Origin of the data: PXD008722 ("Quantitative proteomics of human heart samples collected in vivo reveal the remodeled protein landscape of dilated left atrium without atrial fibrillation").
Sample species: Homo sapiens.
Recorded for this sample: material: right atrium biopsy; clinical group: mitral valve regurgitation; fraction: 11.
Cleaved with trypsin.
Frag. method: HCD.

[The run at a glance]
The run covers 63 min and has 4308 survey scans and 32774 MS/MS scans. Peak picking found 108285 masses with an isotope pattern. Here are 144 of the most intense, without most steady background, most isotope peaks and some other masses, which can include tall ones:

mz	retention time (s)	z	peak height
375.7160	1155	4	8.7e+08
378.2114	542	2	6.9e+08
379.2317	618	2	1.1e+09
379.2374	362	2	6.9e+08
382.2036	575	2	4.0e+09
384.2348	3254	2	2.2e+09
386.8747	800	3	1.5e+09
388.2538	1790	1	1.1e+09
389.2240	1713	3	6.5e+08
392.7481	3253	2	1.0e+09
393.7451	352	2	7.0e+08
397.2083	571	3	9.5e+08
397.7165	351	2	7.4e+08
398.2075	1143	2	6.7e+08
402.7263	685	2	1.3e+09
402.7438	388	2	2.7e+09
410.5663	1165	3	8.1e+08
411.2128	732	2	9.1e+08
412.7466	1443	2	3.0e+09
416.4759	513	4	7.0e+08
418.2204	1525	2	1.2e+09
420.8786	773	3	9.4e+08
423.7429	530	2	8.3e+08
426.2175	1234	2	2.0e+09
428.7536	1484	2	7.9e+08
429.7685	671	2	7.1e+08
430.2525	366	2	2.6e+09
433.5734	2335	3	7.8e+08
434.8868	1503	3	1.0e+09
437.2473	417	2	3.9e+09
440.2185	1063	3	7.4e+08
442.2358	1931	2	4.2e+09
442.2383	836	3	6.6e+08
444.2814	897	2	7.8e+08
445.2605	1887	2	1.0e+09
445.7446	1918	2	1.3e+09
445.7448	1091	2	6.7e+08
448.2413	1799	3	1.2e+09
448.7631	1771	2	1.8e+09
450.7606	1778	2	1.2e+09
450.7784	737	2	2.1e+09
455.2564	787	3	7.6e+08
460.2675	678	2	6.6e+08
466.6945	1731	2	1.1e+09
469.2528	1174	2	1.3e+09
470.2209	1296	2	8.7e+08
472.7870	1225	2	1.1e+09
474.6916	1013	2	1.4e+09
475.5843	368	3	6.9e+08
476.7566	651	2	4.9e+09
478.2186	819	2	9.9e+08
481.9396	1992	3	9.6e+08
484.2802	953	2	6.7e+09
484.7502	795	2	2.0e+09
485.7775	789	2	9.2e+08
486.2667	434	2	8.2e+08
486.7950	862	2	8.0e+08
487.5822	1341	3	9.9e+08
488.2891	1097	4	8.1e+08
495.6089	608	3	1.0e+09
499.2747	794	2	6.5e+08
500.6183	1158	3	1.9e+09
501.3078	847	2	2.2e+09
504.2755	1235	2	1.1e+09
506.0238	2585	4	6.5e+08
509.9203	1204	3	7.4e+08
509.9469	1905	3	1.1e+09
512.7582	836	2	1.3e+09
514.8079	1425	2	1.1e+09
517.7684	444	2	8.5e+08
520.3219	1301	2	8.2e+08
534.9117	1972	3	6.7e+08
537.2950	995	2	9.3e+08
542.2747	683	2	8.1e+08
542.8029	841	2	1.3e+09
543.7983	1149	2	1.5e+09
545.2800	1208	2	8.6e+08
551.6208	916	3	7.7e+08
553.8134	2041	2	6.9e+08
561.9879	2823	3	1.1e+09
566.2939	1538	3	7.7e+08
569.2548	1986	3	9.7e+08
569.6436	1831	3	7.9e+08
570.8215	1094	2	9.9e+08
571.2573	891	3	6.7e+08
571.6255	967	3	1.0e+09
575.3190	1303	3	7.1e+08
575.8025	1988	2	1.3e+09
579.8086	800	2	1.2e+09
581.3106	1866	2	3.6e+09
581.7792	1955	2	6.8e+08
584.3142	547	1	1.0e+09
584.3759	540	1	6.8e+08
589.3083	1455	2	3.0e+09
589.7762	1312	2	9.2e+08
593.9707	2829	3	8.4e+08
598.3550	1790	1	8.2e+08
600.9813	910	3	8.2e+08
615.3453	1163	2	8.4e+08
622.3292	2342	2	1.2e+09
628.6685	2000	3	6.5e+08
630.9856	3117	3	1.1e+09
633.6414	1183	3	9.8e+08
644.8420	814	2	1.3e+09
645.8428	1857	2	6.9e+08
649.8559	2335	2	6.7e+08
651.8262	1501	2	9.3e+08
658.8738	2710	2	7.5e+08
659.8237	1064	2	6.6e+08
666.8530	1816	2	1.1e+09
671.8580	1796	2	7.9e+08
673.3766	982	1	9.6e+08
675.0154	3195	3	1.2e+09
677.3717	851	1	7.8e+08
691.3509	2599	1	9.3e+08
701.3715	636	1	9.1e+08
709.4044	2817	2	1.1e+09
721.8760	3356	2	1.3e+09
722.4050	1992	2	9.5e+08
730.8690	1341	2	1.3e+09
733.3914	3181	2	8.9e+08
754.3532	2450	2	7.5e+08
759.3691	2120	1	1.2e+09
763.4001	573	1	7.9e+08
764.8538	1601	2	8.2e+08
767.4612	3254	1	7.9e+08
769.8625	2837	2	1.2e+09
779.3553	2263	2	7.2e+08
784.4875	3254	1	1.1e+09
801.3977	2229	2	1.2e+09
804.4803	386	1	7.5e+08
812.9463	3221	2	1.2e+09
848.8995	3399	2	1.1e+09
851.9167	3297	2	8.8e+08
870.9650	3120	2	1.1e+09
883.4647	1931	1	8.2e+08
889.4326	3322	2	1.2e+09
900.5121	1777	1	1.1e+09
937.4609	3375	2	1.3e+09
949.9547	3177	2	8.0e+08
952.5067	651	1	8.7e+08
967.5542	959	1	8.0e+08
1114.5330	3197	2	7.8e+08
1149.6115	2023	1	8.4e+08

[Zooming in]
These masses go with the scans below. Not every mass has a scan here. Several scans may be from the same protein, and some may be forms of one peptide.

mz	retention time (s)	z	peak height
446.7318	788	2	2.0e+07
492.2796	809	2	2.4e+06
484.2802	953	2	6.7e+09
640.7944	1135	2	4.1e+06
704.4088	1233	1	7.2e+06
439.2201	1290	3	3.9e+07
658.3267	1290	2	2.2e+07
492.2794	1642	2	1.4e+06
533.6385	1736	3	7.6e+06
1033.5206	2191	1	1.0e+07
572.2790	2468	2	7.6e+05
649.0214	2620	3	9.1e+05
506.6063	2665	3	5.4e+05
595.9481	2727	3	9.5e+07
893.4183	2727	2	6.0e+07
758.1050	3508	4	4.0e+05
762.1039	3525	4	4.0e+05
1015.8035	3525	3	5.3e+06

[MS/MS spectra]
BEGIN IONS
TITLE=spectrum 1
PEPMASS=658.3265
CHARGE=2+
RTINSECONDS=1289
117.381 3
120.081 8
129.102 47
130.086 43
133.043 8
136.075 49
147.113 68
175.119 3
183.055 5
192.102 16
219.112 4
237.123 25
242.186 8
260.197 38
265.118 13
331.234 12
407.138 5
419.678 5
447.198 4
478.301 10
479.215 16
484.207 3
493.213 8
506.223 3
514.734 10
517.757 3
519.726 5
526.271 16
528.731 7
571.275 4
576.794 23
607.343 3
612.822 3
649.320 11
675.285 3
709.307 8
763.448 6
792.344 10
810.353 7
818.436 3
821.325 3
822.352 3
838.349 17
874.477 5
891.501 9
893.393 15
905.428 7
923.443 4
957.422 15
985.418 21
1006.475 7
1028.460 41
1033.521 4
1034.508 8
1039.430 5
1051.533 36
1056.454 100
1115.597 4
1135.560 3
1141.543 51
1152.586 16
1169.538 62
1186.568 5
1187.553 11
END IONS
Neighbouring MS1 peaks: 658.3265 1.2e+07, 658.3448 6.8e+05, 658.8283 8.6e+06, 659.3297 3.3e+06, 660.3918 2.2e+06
Identified fragments:
- 1056.454: b_8
- 147.113: y_1
- 1169.538: b_9
- 1141.543: a_9
- 136.075: Imm-Y
- 129.102: y_1-H2O
- 130.086: y_1-NH3
- 1028.460: a_8
- 260.197: y_2
- 1051.533: y_8
- 237.123: a_2
- 576.794: y_9^2+
- 985.418: b_7
- 838.349: b_6
- 1152.586: y_9
- 526.271: y_8^2+
- 957.422: a_7
- 265.118: b_2
- 331.234: y_3
- 649.320: p-H2O^2+
- 478.301: y_4
- 891.501: y_7
- 120.081: Imm-F
- 1034.508: y_8-NH3
- 133.043: Imm-C(cam)
- 493.213: b_7^2+
- 709.307: b_5
- 242.186: y_2-H2O
- 810.353: a_6
- 528.731: b_8^2+
- 763.448: y_6
- 419.678: b_6^2+
- 407.138: b_3-H2O
- 874.477: y_7-NH3
- 519.726: b_8-H2O^2+
- 1039.430: b_8-NH3
- 1033.521: y_8-H2O
- 219.112: int. FA
- 1135.560: y_9-NH3
- 517.757: y_8-NH3^2+
- 607.343: y_5
- 484.207: b_7-H2O^2+
- 821.325: b_6-NH3
Likeliest peptide: YTC[Carbamidomethyl]QREFALK (confidence 99%)

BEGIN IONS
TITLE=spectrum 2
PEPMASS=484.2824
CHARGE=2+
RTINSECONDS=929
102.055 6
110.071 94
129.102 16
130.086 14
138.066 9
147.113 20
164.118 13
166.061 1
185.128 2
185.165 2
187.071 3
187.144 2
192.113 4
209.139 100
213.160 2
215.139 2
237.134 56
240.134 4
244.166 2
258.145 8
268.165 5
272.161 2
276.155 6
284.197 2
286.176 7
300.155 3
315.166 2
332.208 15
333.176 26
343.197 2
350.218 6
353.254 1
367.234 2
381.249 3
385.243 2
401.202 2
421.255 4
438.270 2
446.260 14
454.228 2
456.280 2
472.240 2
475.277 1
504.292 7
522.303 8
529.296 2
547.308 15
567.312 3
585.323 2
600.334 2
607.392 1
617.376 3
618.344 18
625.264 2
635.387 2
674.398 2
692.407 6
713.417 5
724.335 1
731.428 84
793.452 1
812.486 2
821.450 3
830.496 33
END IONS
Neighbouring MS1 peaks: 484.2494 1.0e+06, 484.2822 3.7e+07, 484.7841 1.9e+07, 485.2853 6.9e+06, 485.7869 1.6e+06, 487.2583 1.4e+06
Identified fragments:
- 209.139: a_2
- 110.071: Imm-H
- 731.428: y_7
- 237.134: b_2
- 830.496: y_8
- 333.176: y_3
- 147.113: y_1
- 618.344: y_6
- 129.102: y_1-H2O
- 547.308: y_5
- 332.208: b_3-H2O
- 130.086: y_1-NH3
- 446.260: y_4
- 258.145: y_2-H2O
- 522.303: b_5
- 286.176: int. LAT
- 504.292: b_5-H2O
- 692.407: b_7
- 350.218: b_3
- 102.055: Imm-E
- 276.155: y_2
- 713.417: y_7-H2O
- 268.165: int. LAT-H2O
- 421.255: b_4
- 617.376: b_6-H2O
- 821.450: b_8
- 187.071: int. GE
- 300.155: int. LGE
- 187.144: int. TL-CO
- 812.486: y_8-H2O
- 315.166: y_3-H2O
- 215.139: int. TL
- 635.387: b_6
- 600.334: y_6-H2O
- 401.202: int. TLGE
- 385.243: int. VLAT
- 343.197: int. ATLG
- 529.296: y_5-H2O
- 213.160: int. VL
- 185.165: int. VL-CO
- 185.128: int. LA
- 272.161: int. TLG
- 284.197: int. VLA
- 674.398: b_7-H2O
- 793.452: a_8
- 607.392: a_6
- 475.277: p-H2O^2+
Likeliest peptide: HVLATLGEK (confidence 99%)

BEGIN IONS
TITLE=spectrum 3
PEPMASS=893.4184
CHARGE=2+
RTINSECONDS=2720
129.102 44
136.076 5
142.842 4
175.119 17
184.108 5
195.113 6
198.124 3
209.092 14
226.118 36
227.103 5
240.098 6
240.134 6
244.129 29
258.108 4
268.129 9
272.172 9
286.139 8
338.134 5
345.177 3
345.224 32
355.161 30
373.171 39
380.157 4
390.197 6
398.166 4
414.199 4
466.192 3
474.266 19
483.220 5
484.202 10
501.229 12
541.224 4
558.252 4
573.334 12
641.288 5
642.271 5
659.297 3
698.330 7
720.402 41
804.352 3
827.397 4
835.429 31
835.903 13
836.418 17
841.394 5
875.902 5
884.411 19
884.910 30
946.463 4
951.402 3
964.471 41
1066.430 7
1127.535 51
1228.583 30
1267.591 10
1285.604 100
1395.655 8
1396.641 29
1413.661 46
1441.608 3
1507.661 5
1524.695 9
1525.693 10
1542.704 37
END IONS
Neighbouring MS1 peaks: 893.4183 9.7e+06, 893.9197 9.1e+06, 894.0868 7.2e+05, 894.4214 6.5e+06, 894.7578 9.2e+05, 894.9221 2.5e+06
Identified fragments:
- 1285.604: y_11
- 1127.535: y_9
- 1413.661: y_12
- 720.402: y_6
- 964.471: y_8
- 373.171: b_3
- 1542.704: y_13
- 226.118: b_2-H2O
- 345.224: y_3
- 835.429: y_7
- 884.910: p-NH3^2+
- 1228.583: y_10
- 355.161: b_3-H2O
- 1396.641: y_12-NH3
- 244.129: b_2
- 474.266: y_4
- 884.411: p-H2O^2+
- 175.119: y_1
- 835.903: y_14^2+
- 501.229: b_4
- 573.334: y_5
- 1525.693: y_13-H2O M+1
- 484.202: b_4-NH3
- 1267.591: y_11-H2O
- 1524.695: y_13-H2O
- 268.129: int. VEG-H2O
- 1395.655: y_12-H2O
- 286.139: int. VEG
- 698.330: y_12-H2O^2+
- 1066.430: b_9
- 240.098: int. EQ-H2O
- 227.103: b_2-NH3
- 642.271: b_6-NH3
- 136.076: Imm-Y
- 483.220: b_4-H2O
- 641.288: b_6-H2O
- 258.108: int. EQ
- 827.397: y_14-NH3^2+
- 541.224: b_5-NH3
- 558.252: b_5
- 946.463: y_8-H2O
- 345.177: a_3
- 659.297: b_6
- 951.402: b_8
- 804.352: b_7-H2O
- 1441.608: b_12
Likeliest peptide: N[Deamidated]KEQGTYEDFVEGLR (confidence 99%)

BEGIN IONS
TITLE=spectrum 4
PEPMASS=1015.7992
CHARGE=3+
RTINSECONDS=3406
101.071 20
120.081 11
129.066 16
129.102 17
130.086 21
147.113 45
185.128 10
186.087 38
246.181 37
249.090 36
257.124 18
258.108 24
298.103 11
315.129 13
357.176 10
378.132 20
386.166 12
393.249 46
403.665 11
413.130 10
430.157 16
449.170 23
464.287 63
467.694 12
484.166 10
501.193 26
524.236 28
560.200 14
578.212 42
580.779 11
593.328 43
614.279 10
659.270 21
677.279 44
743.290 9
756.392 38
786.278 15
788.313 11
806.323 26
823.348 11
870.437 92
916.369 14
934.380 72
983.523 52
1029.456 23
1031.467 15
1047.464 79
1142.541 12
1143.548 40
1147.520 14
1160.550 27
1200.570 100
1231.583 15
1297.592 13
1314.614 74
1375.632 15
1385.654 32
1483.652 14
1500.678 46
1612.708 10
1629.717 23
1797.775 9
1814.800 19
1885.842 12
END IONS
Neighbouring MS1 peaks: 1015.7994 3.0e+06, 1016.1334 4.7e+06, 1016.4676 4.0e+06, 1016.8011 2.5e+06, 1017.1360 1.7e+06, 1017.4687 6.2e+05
Identified fragments:
- 1200.570: y_10
- 870.437: y_7
- 1047.464: b_9
- 1314.614: y_11
- 934.380: b_8
- 464.287: y_4
- 983.523: y_8
- 393.249: y_3
- 1500.678: y_13
- 147.113: y_1
- 677.279: b_6
- 593.328: y_5
- 578.212: b_5
- 1143.548: y_9
- 186.087: int. GQ
- 756.392: y_6
- 246.181: y_2
- 249.090: b_2
- 1385.654: y_12
- 1160.550: b_10
- 806.323: b_7
- 258.108: int. EQ
- 1629.717: y_14
- 449.170: b_4
- 1029.456: b_9-H2O
- 130.086: y_1-NH3
- 659.270: b_6-H2O
- 378.132: b_3
- 101.071: Imm-Q
- 1814.800: y_16
- 257.124: int. AGQ
- 129.102: y_1-H2O
- 430.157: int. GQED
- 129.066: int. AG
- 1231.583: b_11
- 560.200: b_5-H2O
- 1483.652: y_13-NH3
- 916.369: b_8-H2O
- 315.129: int. GQE
- 1297.592: y_11-NH3
- 1885.842: y_17
- 1142.541: b_10-H2O
- 386.166: int. AGQE
- 788.313: b_7-H2O
- 120.081: Imm-F
- 185.128: int. LA
- 357.176: int. VEQ
- 1797.775: y_16-NH3
Likeliest peptide: M[Oxidation]TEAEVEQLLAGQEDANGC[Carbamidomethyl]INYEAFVK (confidence 99%)

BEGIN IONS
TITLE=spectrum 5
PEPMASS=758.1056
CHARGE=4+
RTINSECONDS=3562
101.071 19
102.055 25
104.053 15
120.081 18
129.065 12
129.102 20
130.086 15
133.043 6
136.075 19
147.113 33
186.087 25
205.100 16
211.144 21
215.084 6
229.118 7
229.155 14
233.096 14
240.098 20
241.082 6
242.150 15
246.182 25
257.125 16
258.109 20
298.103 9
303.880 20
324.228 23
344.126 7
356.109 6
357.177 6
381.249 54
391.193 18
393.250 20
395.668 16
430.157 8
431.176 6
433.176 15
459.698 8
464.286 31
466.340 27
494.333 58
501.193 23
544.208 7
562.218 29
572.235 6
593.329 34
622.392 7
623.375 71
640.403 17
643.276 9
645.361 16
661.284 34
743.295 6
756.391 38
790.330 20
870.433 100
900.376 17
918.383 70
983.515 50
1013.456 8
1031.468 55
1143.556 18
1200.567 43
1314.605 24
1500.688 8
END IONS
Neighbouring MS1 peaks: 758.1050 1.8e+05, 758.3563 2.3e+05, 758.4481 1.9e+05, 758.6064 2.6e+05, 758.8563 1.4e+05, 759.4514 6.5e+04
Compared with scan 4, the neutral mass is about 15.98 Da lighter. Shared peaks include that scan's y_5, y_6, y_7, y_8, y_9, y_10, y_11 and y_13. Shifted by that mass: that scan's b_4 to 433.176, b_5 to 562.218, b_6 to 661.284, b_7 to 790.330, b_8 to 918.383.
Identified fragments:
- 870.433: y_7
- 918.383: b_8
- 1031.468: b_9
- 983.515: y_8
- 1200.567: y_10
- 756.391: y_6
- 661.284: b_6
- 593.329: y_5
- 147.113: y_1
- 464.286: y_4
- 562.218: b_5
- 102.055: Imm-E
- 186.087: int. GQ
- 246.182: y_2
- 1314.605: y_11
- 258.109: int. EQ
- 129.102: y_1-H2O
- 240.098: int. EQ-H2O
- 393.250: y_3
- 790.330: b_7
- 136.075: Imm-Y
- 101.071: Imm-Q
- 1143.556: y_9
- 120.081: Imm-F
- 900.376: b_8-H2O
- 205.100: a_2
- 257.125: int. AGQ
- 130.086: y_1-NH3
- 242.150: int. QL
- 433.176: b_4
- 104.053: Imm-M
- 233.096: b_2
- 229.155: y_2-NH3
- 129.065: int. AG
- 643.276: b_6-H2O
- 1013.456: b_9-H2O
- 1500.688: y_13
- 430.157: int. GQED
- 344.126: b_3-H2O
- 544.208: b_5-H2O
- 229.118: int. EV
- 215.084: b_2-H2O
- 357.177: int. VEQ
- 431.176: int. TEAE
- 133.043: Imm-C(cam)
Likeliest peptide: MTEAEVEQLLAGQEDANGC[Carbamidomethyl]INYEAFVK (confidence 99%)

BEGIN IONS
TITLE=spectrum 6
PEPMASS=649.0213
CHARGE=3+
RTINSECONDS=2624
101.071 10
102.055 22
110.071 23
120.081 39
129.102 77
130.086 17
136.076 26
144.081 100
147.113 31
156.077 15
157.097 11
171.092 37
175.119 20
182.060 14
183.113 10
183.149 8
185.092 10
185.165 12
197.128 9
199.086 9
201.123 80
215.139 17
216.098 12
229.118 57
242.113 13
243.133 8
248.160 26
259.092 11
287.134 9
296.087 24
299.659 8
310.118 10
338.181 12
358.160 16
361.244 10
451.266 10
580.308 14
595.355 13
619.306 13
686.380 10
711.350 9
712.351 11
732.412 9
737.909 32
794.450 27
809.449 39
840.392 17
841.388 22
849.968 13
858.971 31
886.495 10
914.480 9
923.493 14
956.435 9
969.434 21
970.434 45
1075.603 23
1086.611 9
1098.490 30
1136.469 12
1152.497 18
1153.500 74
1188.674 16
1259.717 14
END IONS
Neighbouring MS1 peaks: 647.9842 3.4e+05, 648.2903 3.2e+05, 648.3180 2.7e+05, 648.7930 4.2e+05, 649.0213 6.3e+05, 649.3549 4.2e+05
Identified fragments:
- 201.123: a_2
- 129.102: y_1-H2O
- 229.118: b_2
- 737.909: y_13^2+
- 858.971: y_15^2+
- 147.113: y_1
- 794.450: y_14^2+
- 248.160: y_2
- 1075.603: y_9
- 102.055: Imm-E
- 130.086: y_1-NH3
- 358.160: b_3
- 1188.674: y_10
- 923.493: y_16^2+
- 1259.717: y_11
- 849.968: y_15-H2O^2+
- 361.244: y_3
- 101.071: Imm-Q
- 914.480: y_16-H2O^2+
- 732.412: y_6
- 287.134: int. SQA
Likeliest peptide: VEELSQALSQKELEITK (confidence 99%)

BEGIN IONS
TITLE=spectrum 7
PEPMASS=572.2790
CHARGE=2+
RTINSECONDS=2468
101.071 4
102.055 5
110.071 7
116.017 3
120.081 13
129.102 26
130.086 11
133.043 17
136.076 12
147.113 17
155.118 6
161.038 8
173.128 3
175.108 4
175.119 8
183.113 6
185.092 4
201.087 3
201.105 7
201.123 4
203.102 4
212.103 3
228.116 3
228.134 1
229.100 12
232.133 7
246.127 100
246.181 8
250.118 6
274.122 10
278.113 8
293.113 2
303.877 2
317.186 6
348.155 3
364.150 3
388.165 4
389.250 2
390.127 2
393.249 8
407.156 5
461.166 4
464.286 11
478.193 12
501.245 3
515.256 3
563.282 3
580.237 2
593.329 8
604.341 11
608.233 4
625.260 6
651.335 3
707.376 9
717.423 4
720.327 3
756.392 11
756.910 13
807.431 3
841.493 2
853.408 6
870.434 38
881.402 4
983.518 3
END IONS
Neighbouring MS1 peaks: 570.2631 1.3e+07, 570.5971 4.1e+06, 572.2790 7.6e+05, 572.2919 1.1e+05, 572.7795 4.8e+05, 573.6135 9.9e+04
Compared with scan 5, the neutral mass is about 1885.85 Da lighter. Recurring here: that scan's y_1, y_2, y_3, y_4, y_5, y_6, y_7 and y_8.
Identified fragments:
- 246.127: a_2
- 870.434: y_7
- 129.102: y_1-H2O
- 133.043: a_1
- 147.113: y_1
- 120.081: Imm-F
- 478.193: int. NYEA
- 136.076: Imm-Y
- 464.286: y_4
- 130.086: y_1-NH3
- 756.392: y_6
- 274.122: b_2
- 278.113: int. NY
- 393.249: y_3
- 593.329: y_5
- 246.181: y_2
- 853.408: y_7-NH3
- 250.118: int. NY-CO
- 102.055: Imm-E
- 407.156: int. NYE
- 388.165: b_3
- 348.155: int. EAF
- 201.087: int. EA
- 364.150: int. YEA
- 983.518: y_8
- 293.113: int. YE
- 228.134: int. IN
Likeliest peptide: C[Carbamidomethyl]INYEAFVK (confidence 99%)

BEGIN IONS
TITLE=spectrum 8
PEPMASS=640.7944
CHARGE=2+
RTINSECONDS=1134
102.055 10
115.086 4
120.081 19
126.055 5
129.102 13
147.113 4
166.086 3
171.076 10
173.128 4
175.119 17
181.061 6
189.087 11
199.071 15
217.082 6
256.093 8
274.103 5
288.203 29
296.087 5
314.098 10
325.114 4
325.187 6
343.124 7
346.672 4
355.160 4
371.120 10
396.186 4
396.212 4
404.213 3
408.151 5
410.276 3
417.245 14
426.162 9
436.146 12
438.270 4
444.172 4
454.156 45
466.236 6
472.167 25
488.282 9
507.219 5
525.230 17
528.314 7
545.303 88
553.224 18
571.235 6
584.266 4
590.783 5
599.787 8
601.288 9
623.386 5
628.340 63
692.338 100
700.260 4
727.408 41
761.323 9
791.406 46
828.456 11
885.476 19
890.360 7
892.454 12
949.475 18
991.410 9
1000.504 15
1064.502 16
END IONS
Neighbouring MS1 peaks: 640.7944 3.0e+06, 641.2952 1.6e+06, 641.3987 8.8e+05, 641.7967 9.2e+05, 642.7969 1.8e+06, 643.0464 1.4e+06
Identified fragments:
- 692.338: y_6
- 545.303: y_5
- 628.340: y_6-CH4SO
- 791.406: y_7
- 727.408: y_7-CH4SO
- 288.203: y_2
- 472.167: b_5-H2O
- 885.476: y_9-CH4SO
- 949.475: y_9
- 175.119: y_1
- 1064.502: y_10
- 199.071: b_2-H2O
- 1000.504: y_10-CH4SO
- 417.245: y_3
- 892.454: y_8
- 828.456: y_8-CH4SO
- 189.087: a_2
- 102.055: a_1
- 371.120: b_4-H2O
- 314.098: b_3-H2O
- 488.282: y_4
- 256.093: int. N[Deamidated]GT-H2O
- 466.236: y_9-H2O^2+
- 571.235: b_6-H2O
- 217.082: b_2
- 274.103: int. N[Deamidated]GT
- 346.672: y_6^2+
Likeliest peptide: ESN[Deamidated]GTVM[Oxidation]GAELR (confidence 99%)

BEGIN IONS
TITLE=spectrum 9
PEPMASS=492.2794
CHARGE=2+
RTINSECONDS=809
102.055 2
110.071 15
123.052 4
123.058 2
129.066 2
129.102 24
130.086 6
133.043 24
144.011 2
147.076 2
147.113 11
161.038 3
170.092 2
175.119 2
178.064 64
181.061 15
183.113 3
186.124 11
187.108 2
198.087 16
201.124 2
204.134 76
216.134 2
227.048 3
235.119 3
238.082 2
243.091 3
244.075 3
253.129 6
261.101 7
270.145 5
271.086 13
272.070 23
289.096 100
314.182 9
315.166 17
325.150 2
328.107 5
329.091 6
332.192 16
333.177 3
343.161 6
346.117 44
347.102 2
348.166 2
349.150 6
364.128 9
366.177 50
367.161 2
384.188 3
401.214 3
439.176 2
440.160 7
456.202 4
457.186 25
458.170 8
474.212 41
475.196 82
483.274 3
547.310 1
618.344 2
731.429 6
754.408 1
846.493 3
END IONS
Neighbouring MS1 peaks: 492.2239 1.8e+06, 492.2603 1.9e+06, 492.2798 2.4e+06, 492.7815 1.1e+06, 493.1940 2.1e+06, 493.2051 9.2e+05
Identified fragments:
- 204.134: y_2
- 129.102: y_1-H2O
- 315.166: y_3-H2O
- 110.071: Imm-H
- 186.124: y_2-H2O
- 147.113: y_1
- 253.129: b_2
- 731.429: y_7
- 130.086: y_1-NH3
- 483.274: p-H2O^2+
- 235.119: b_2-H2O
- 333.177: y_3
- 187.108: y_2-NH3
- 618.344: y_6
- 102.055: Imm-E
- 547.310: y_5
Likeliest peptide: H[Oxidation]VLATLEGK (confidence 25%); alternatively H[Oxidation]VLATLGEK (confidence 5%)

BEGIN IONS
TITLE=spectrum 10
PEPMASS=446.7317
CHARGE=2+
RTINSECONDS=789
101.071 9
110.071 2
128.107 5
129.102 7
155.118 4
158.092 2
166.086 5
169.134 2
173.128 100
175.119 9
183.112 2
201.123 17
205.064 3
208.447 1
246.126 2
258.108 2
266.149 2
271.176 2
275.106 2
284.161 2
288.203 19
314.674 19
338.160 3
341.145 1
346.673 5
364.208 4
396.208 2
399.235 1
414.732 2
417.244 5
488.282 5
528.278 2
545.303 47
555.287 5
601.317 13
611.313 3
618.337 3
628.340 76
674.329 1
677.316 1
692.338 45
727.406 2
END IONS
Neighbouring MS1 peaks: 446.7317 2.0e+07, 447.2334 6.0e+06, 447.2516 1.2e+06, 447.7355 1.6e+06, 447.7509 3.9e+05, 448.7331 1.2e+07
Against scan 8, the neutral mass is about 388.13 Da lighter. Recurring here: scan 8's y_1, y_2, y_3, y_4, y_5, y_6 and y_6^2+.
Identified fragments:
- 173.128: a_2
- 628.340: y_6-CH4SO
- 545.303: y_5
- 692.338: y_6
- 288.203: y_2
- 314.674: y_6-CH4SO^2+
- 201.123: b_2
- 175.119: y_1
- 346.673: y_6^2+
- 488.282: y_4
- 417.244: y_3
- 364.208: y_7-CH4SO^2+
- 205.064: int. M[Oxidation]G
- 338.160: y_6-NH3^2+
- 271.176: y_2-NH3
- 727.406: y_7-CH4SO
- 414.732: p-CH4SO^2+
- 158.092: y_1-NH3
- 258.108: int. GAE
- 528.278: y_5-NH3
- 183.112: b_2-H2O
- 284.161: b_3-CH4SO
- 396.208: y_7^2+
- 399.235: y_3-H2O
- 674.329: y_6-H2O
Likeliest peptide: TVM[Oxidation]GAELR (confidence 80%); alternatively TVM[Oxidation]GAEIR (confidence 15%)

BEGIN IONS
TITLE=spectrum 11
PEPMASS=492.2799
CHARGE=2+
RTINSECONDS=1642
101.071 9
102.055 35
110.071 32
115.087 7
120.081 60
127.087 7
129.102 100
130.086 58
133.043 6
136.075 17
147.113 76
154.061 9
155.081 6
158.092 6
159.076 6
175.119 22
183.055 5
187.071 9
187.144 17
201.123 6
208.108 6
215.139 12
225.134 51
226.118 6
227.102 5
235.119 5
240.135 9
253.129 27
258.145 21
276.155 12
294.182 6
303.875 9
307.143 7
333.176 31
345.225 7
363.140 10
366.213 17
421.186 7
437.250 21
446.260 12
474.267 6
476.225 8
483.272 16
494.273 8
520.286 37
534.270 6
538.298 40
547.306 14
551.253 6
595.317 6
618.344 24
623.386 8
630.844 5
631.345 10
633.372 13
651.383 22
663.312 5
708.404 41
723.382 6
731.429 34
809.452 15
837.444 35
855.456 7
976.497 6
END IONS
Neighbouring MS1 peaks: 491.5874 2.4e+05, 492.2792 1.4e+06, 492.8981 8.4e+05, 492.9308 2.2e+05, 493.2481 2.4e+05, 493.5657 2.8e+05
Against scan 2, this peptide measures about 16.00 Da heavier. The peaks in common include that scan's y_1, y_2, y_3, y_4, y_5, y_6 and y_7. Moved by the same mass: that scan's b_2 to 253.129, b_3 to 366.213, b_4 to 437.250, b_5 to 538.298, b_6 to 651.383.
Identified fragments:
- 129.102: y_1-H2O
- 147.113: y_1
- 130.086: y_1-NH3
- 225.134: a_2
- 708.404: b_7
- 538.298: b_5
- 520.286: b_5-H2O
- 102.055: Imm-E
- 837.444: b_8
- 731.429: y_7
- 110.071: Imm-H
- 333.176: y_3
- 253.129: b_2
- 618.344: y_6
- 651.383: b_6
- 258.145: y_2-H2O
- 437.250: b_4
- 187.144: int. TL-CO
- 366.213: b_3
- 483.272: p-H2O^2+
- 809.452: a_8
- 547.306: y_5
- 633.372: b_6-H2O
- 215.139: int. TL
- 446.260: y_4
- 276.155: y_2
- 187.071: int. GE
- 623.386: a_6
- 159.076: int. GE-CO
- 235.119: b_2-H2O
Likeliest peptide: H[Oxidation]VLATLGEK (confidence 75%)

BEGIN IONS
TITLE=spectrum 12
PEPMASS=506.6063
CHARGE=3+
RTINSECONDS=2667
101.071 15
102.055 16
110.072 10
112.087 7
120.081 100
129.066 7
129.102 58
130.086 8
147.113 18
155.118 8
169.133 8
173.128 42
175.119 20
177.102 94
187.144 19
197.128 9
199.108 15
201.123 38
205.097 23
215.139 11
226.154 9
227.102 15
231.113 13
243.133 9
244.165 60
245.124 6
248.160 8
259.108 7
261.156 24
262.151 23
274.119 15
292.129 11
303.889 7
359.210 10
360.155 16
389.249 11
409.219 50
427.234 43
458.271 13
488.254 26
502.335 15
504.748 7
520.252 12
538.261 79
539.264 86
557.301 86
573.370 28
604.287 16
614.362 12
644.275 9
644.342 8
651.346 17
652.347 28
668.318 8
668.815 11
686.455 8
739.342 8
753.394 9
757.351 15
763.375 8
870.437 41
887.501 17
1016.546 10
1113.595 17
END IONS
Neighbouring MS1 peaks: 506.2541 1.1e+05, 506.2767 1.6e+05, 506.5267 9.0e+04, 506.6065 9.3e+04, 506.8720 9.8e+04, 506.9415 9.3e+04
Identified fragments:
- 120.081: Imm-F
- 177.102: a_2
- 557.301: y_9^2+
- 244.165: y_2
- 129.102: y_1-H2O
- 205.097: b_2
- 147.113: y_1
- 1113.595: y_9
- 887.501: y_7
- 102.055: Imm-E
- 274.119: b_3-H2O
- 757.351: int. PEC[Carbamidomethyl]Q[Deamidated]KL
- 292.129: b_3
- 1016.546: y_8
- 644.275: int. PEC[Carbamidomethyl]Q[Deamidated]K
- 226.154: y_2-H2O
- 130.086: y_1-NH3
Likeliest peptide: GFSIPEC[Carbamidomethyl]Q[Deamidated]KLLPK (confidence 95%)

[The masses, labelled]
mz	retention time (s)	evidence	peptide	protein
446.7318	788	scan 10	TVM[Oxidation]GAELR (I or L uncertain)	MYL4 (or a close relative)
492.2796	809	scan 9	H[Oxidation]VLATLEGK (only a guess)	-
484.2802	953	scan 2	HVLATLGEK	MYL4 (or a close relative)
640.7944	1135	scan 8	ESN[Deamidated]GTVM[Oxidation]GAELR	MYL4
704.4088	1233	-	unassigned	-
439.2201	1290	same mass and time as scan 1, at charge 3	YTC[Carbamidomethyl]QREFALK	CS
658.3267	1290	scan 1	YTC[Carbamidomethyl]QREFALK	CS
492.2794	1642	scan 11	H[Oxidation]VLATLGEK (uncertain)	MYL4 (or a close relative), if the peptide is right
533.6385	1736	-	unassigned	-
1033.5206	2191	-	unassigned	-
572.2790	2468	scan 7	C[Carbamidomethyl]INYEAFVK	MYL4 (or a close relative)
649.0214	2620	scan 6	VEELSQALSQKELEITK	GOLGB1
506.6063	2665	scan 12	GFSIPEC[Carbamidomethyl]Q[Deamidated]KLLPK	CS
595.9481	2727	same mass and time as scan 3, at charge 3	N[Deamidated]KEQGTYEDFVEGLR	MYL4
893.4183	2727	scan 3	N[Deamidated]KEQGTYEDFVEGLR	MYL4
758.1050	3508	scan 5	MTEAEVEQLLAGQEDANGC[Carbamidomethyl]INYEAFVK	MYL4
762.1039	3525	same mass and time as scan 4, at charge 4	M[Oxidation]TEAEVEQLLAGQEDANGC[Carbamidomethyl]INYEAFVK	MYL4
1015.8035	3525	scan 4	M[Oxidation]TEAEVEQLLAGQEDANGC[Carbamidomethyl]INYEAFVK	MYL4

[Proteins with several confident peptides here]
- Scans 1 and 12: 2 peptides of Citrate synthase, mitochondrial (CS, O75390). These scans cover residues 95-107 and 357-366 of its 466 residues.
- Scans 2, 3, 4, 5, 7, 8 and 10: 6 peptides of Myosin light chain 4 (MYL4, P12829). These scans cover residues 126-140 and 145-192 of its 197 residues. 3 of the peptides could also come from a close relative. Scan 11 may belong here too.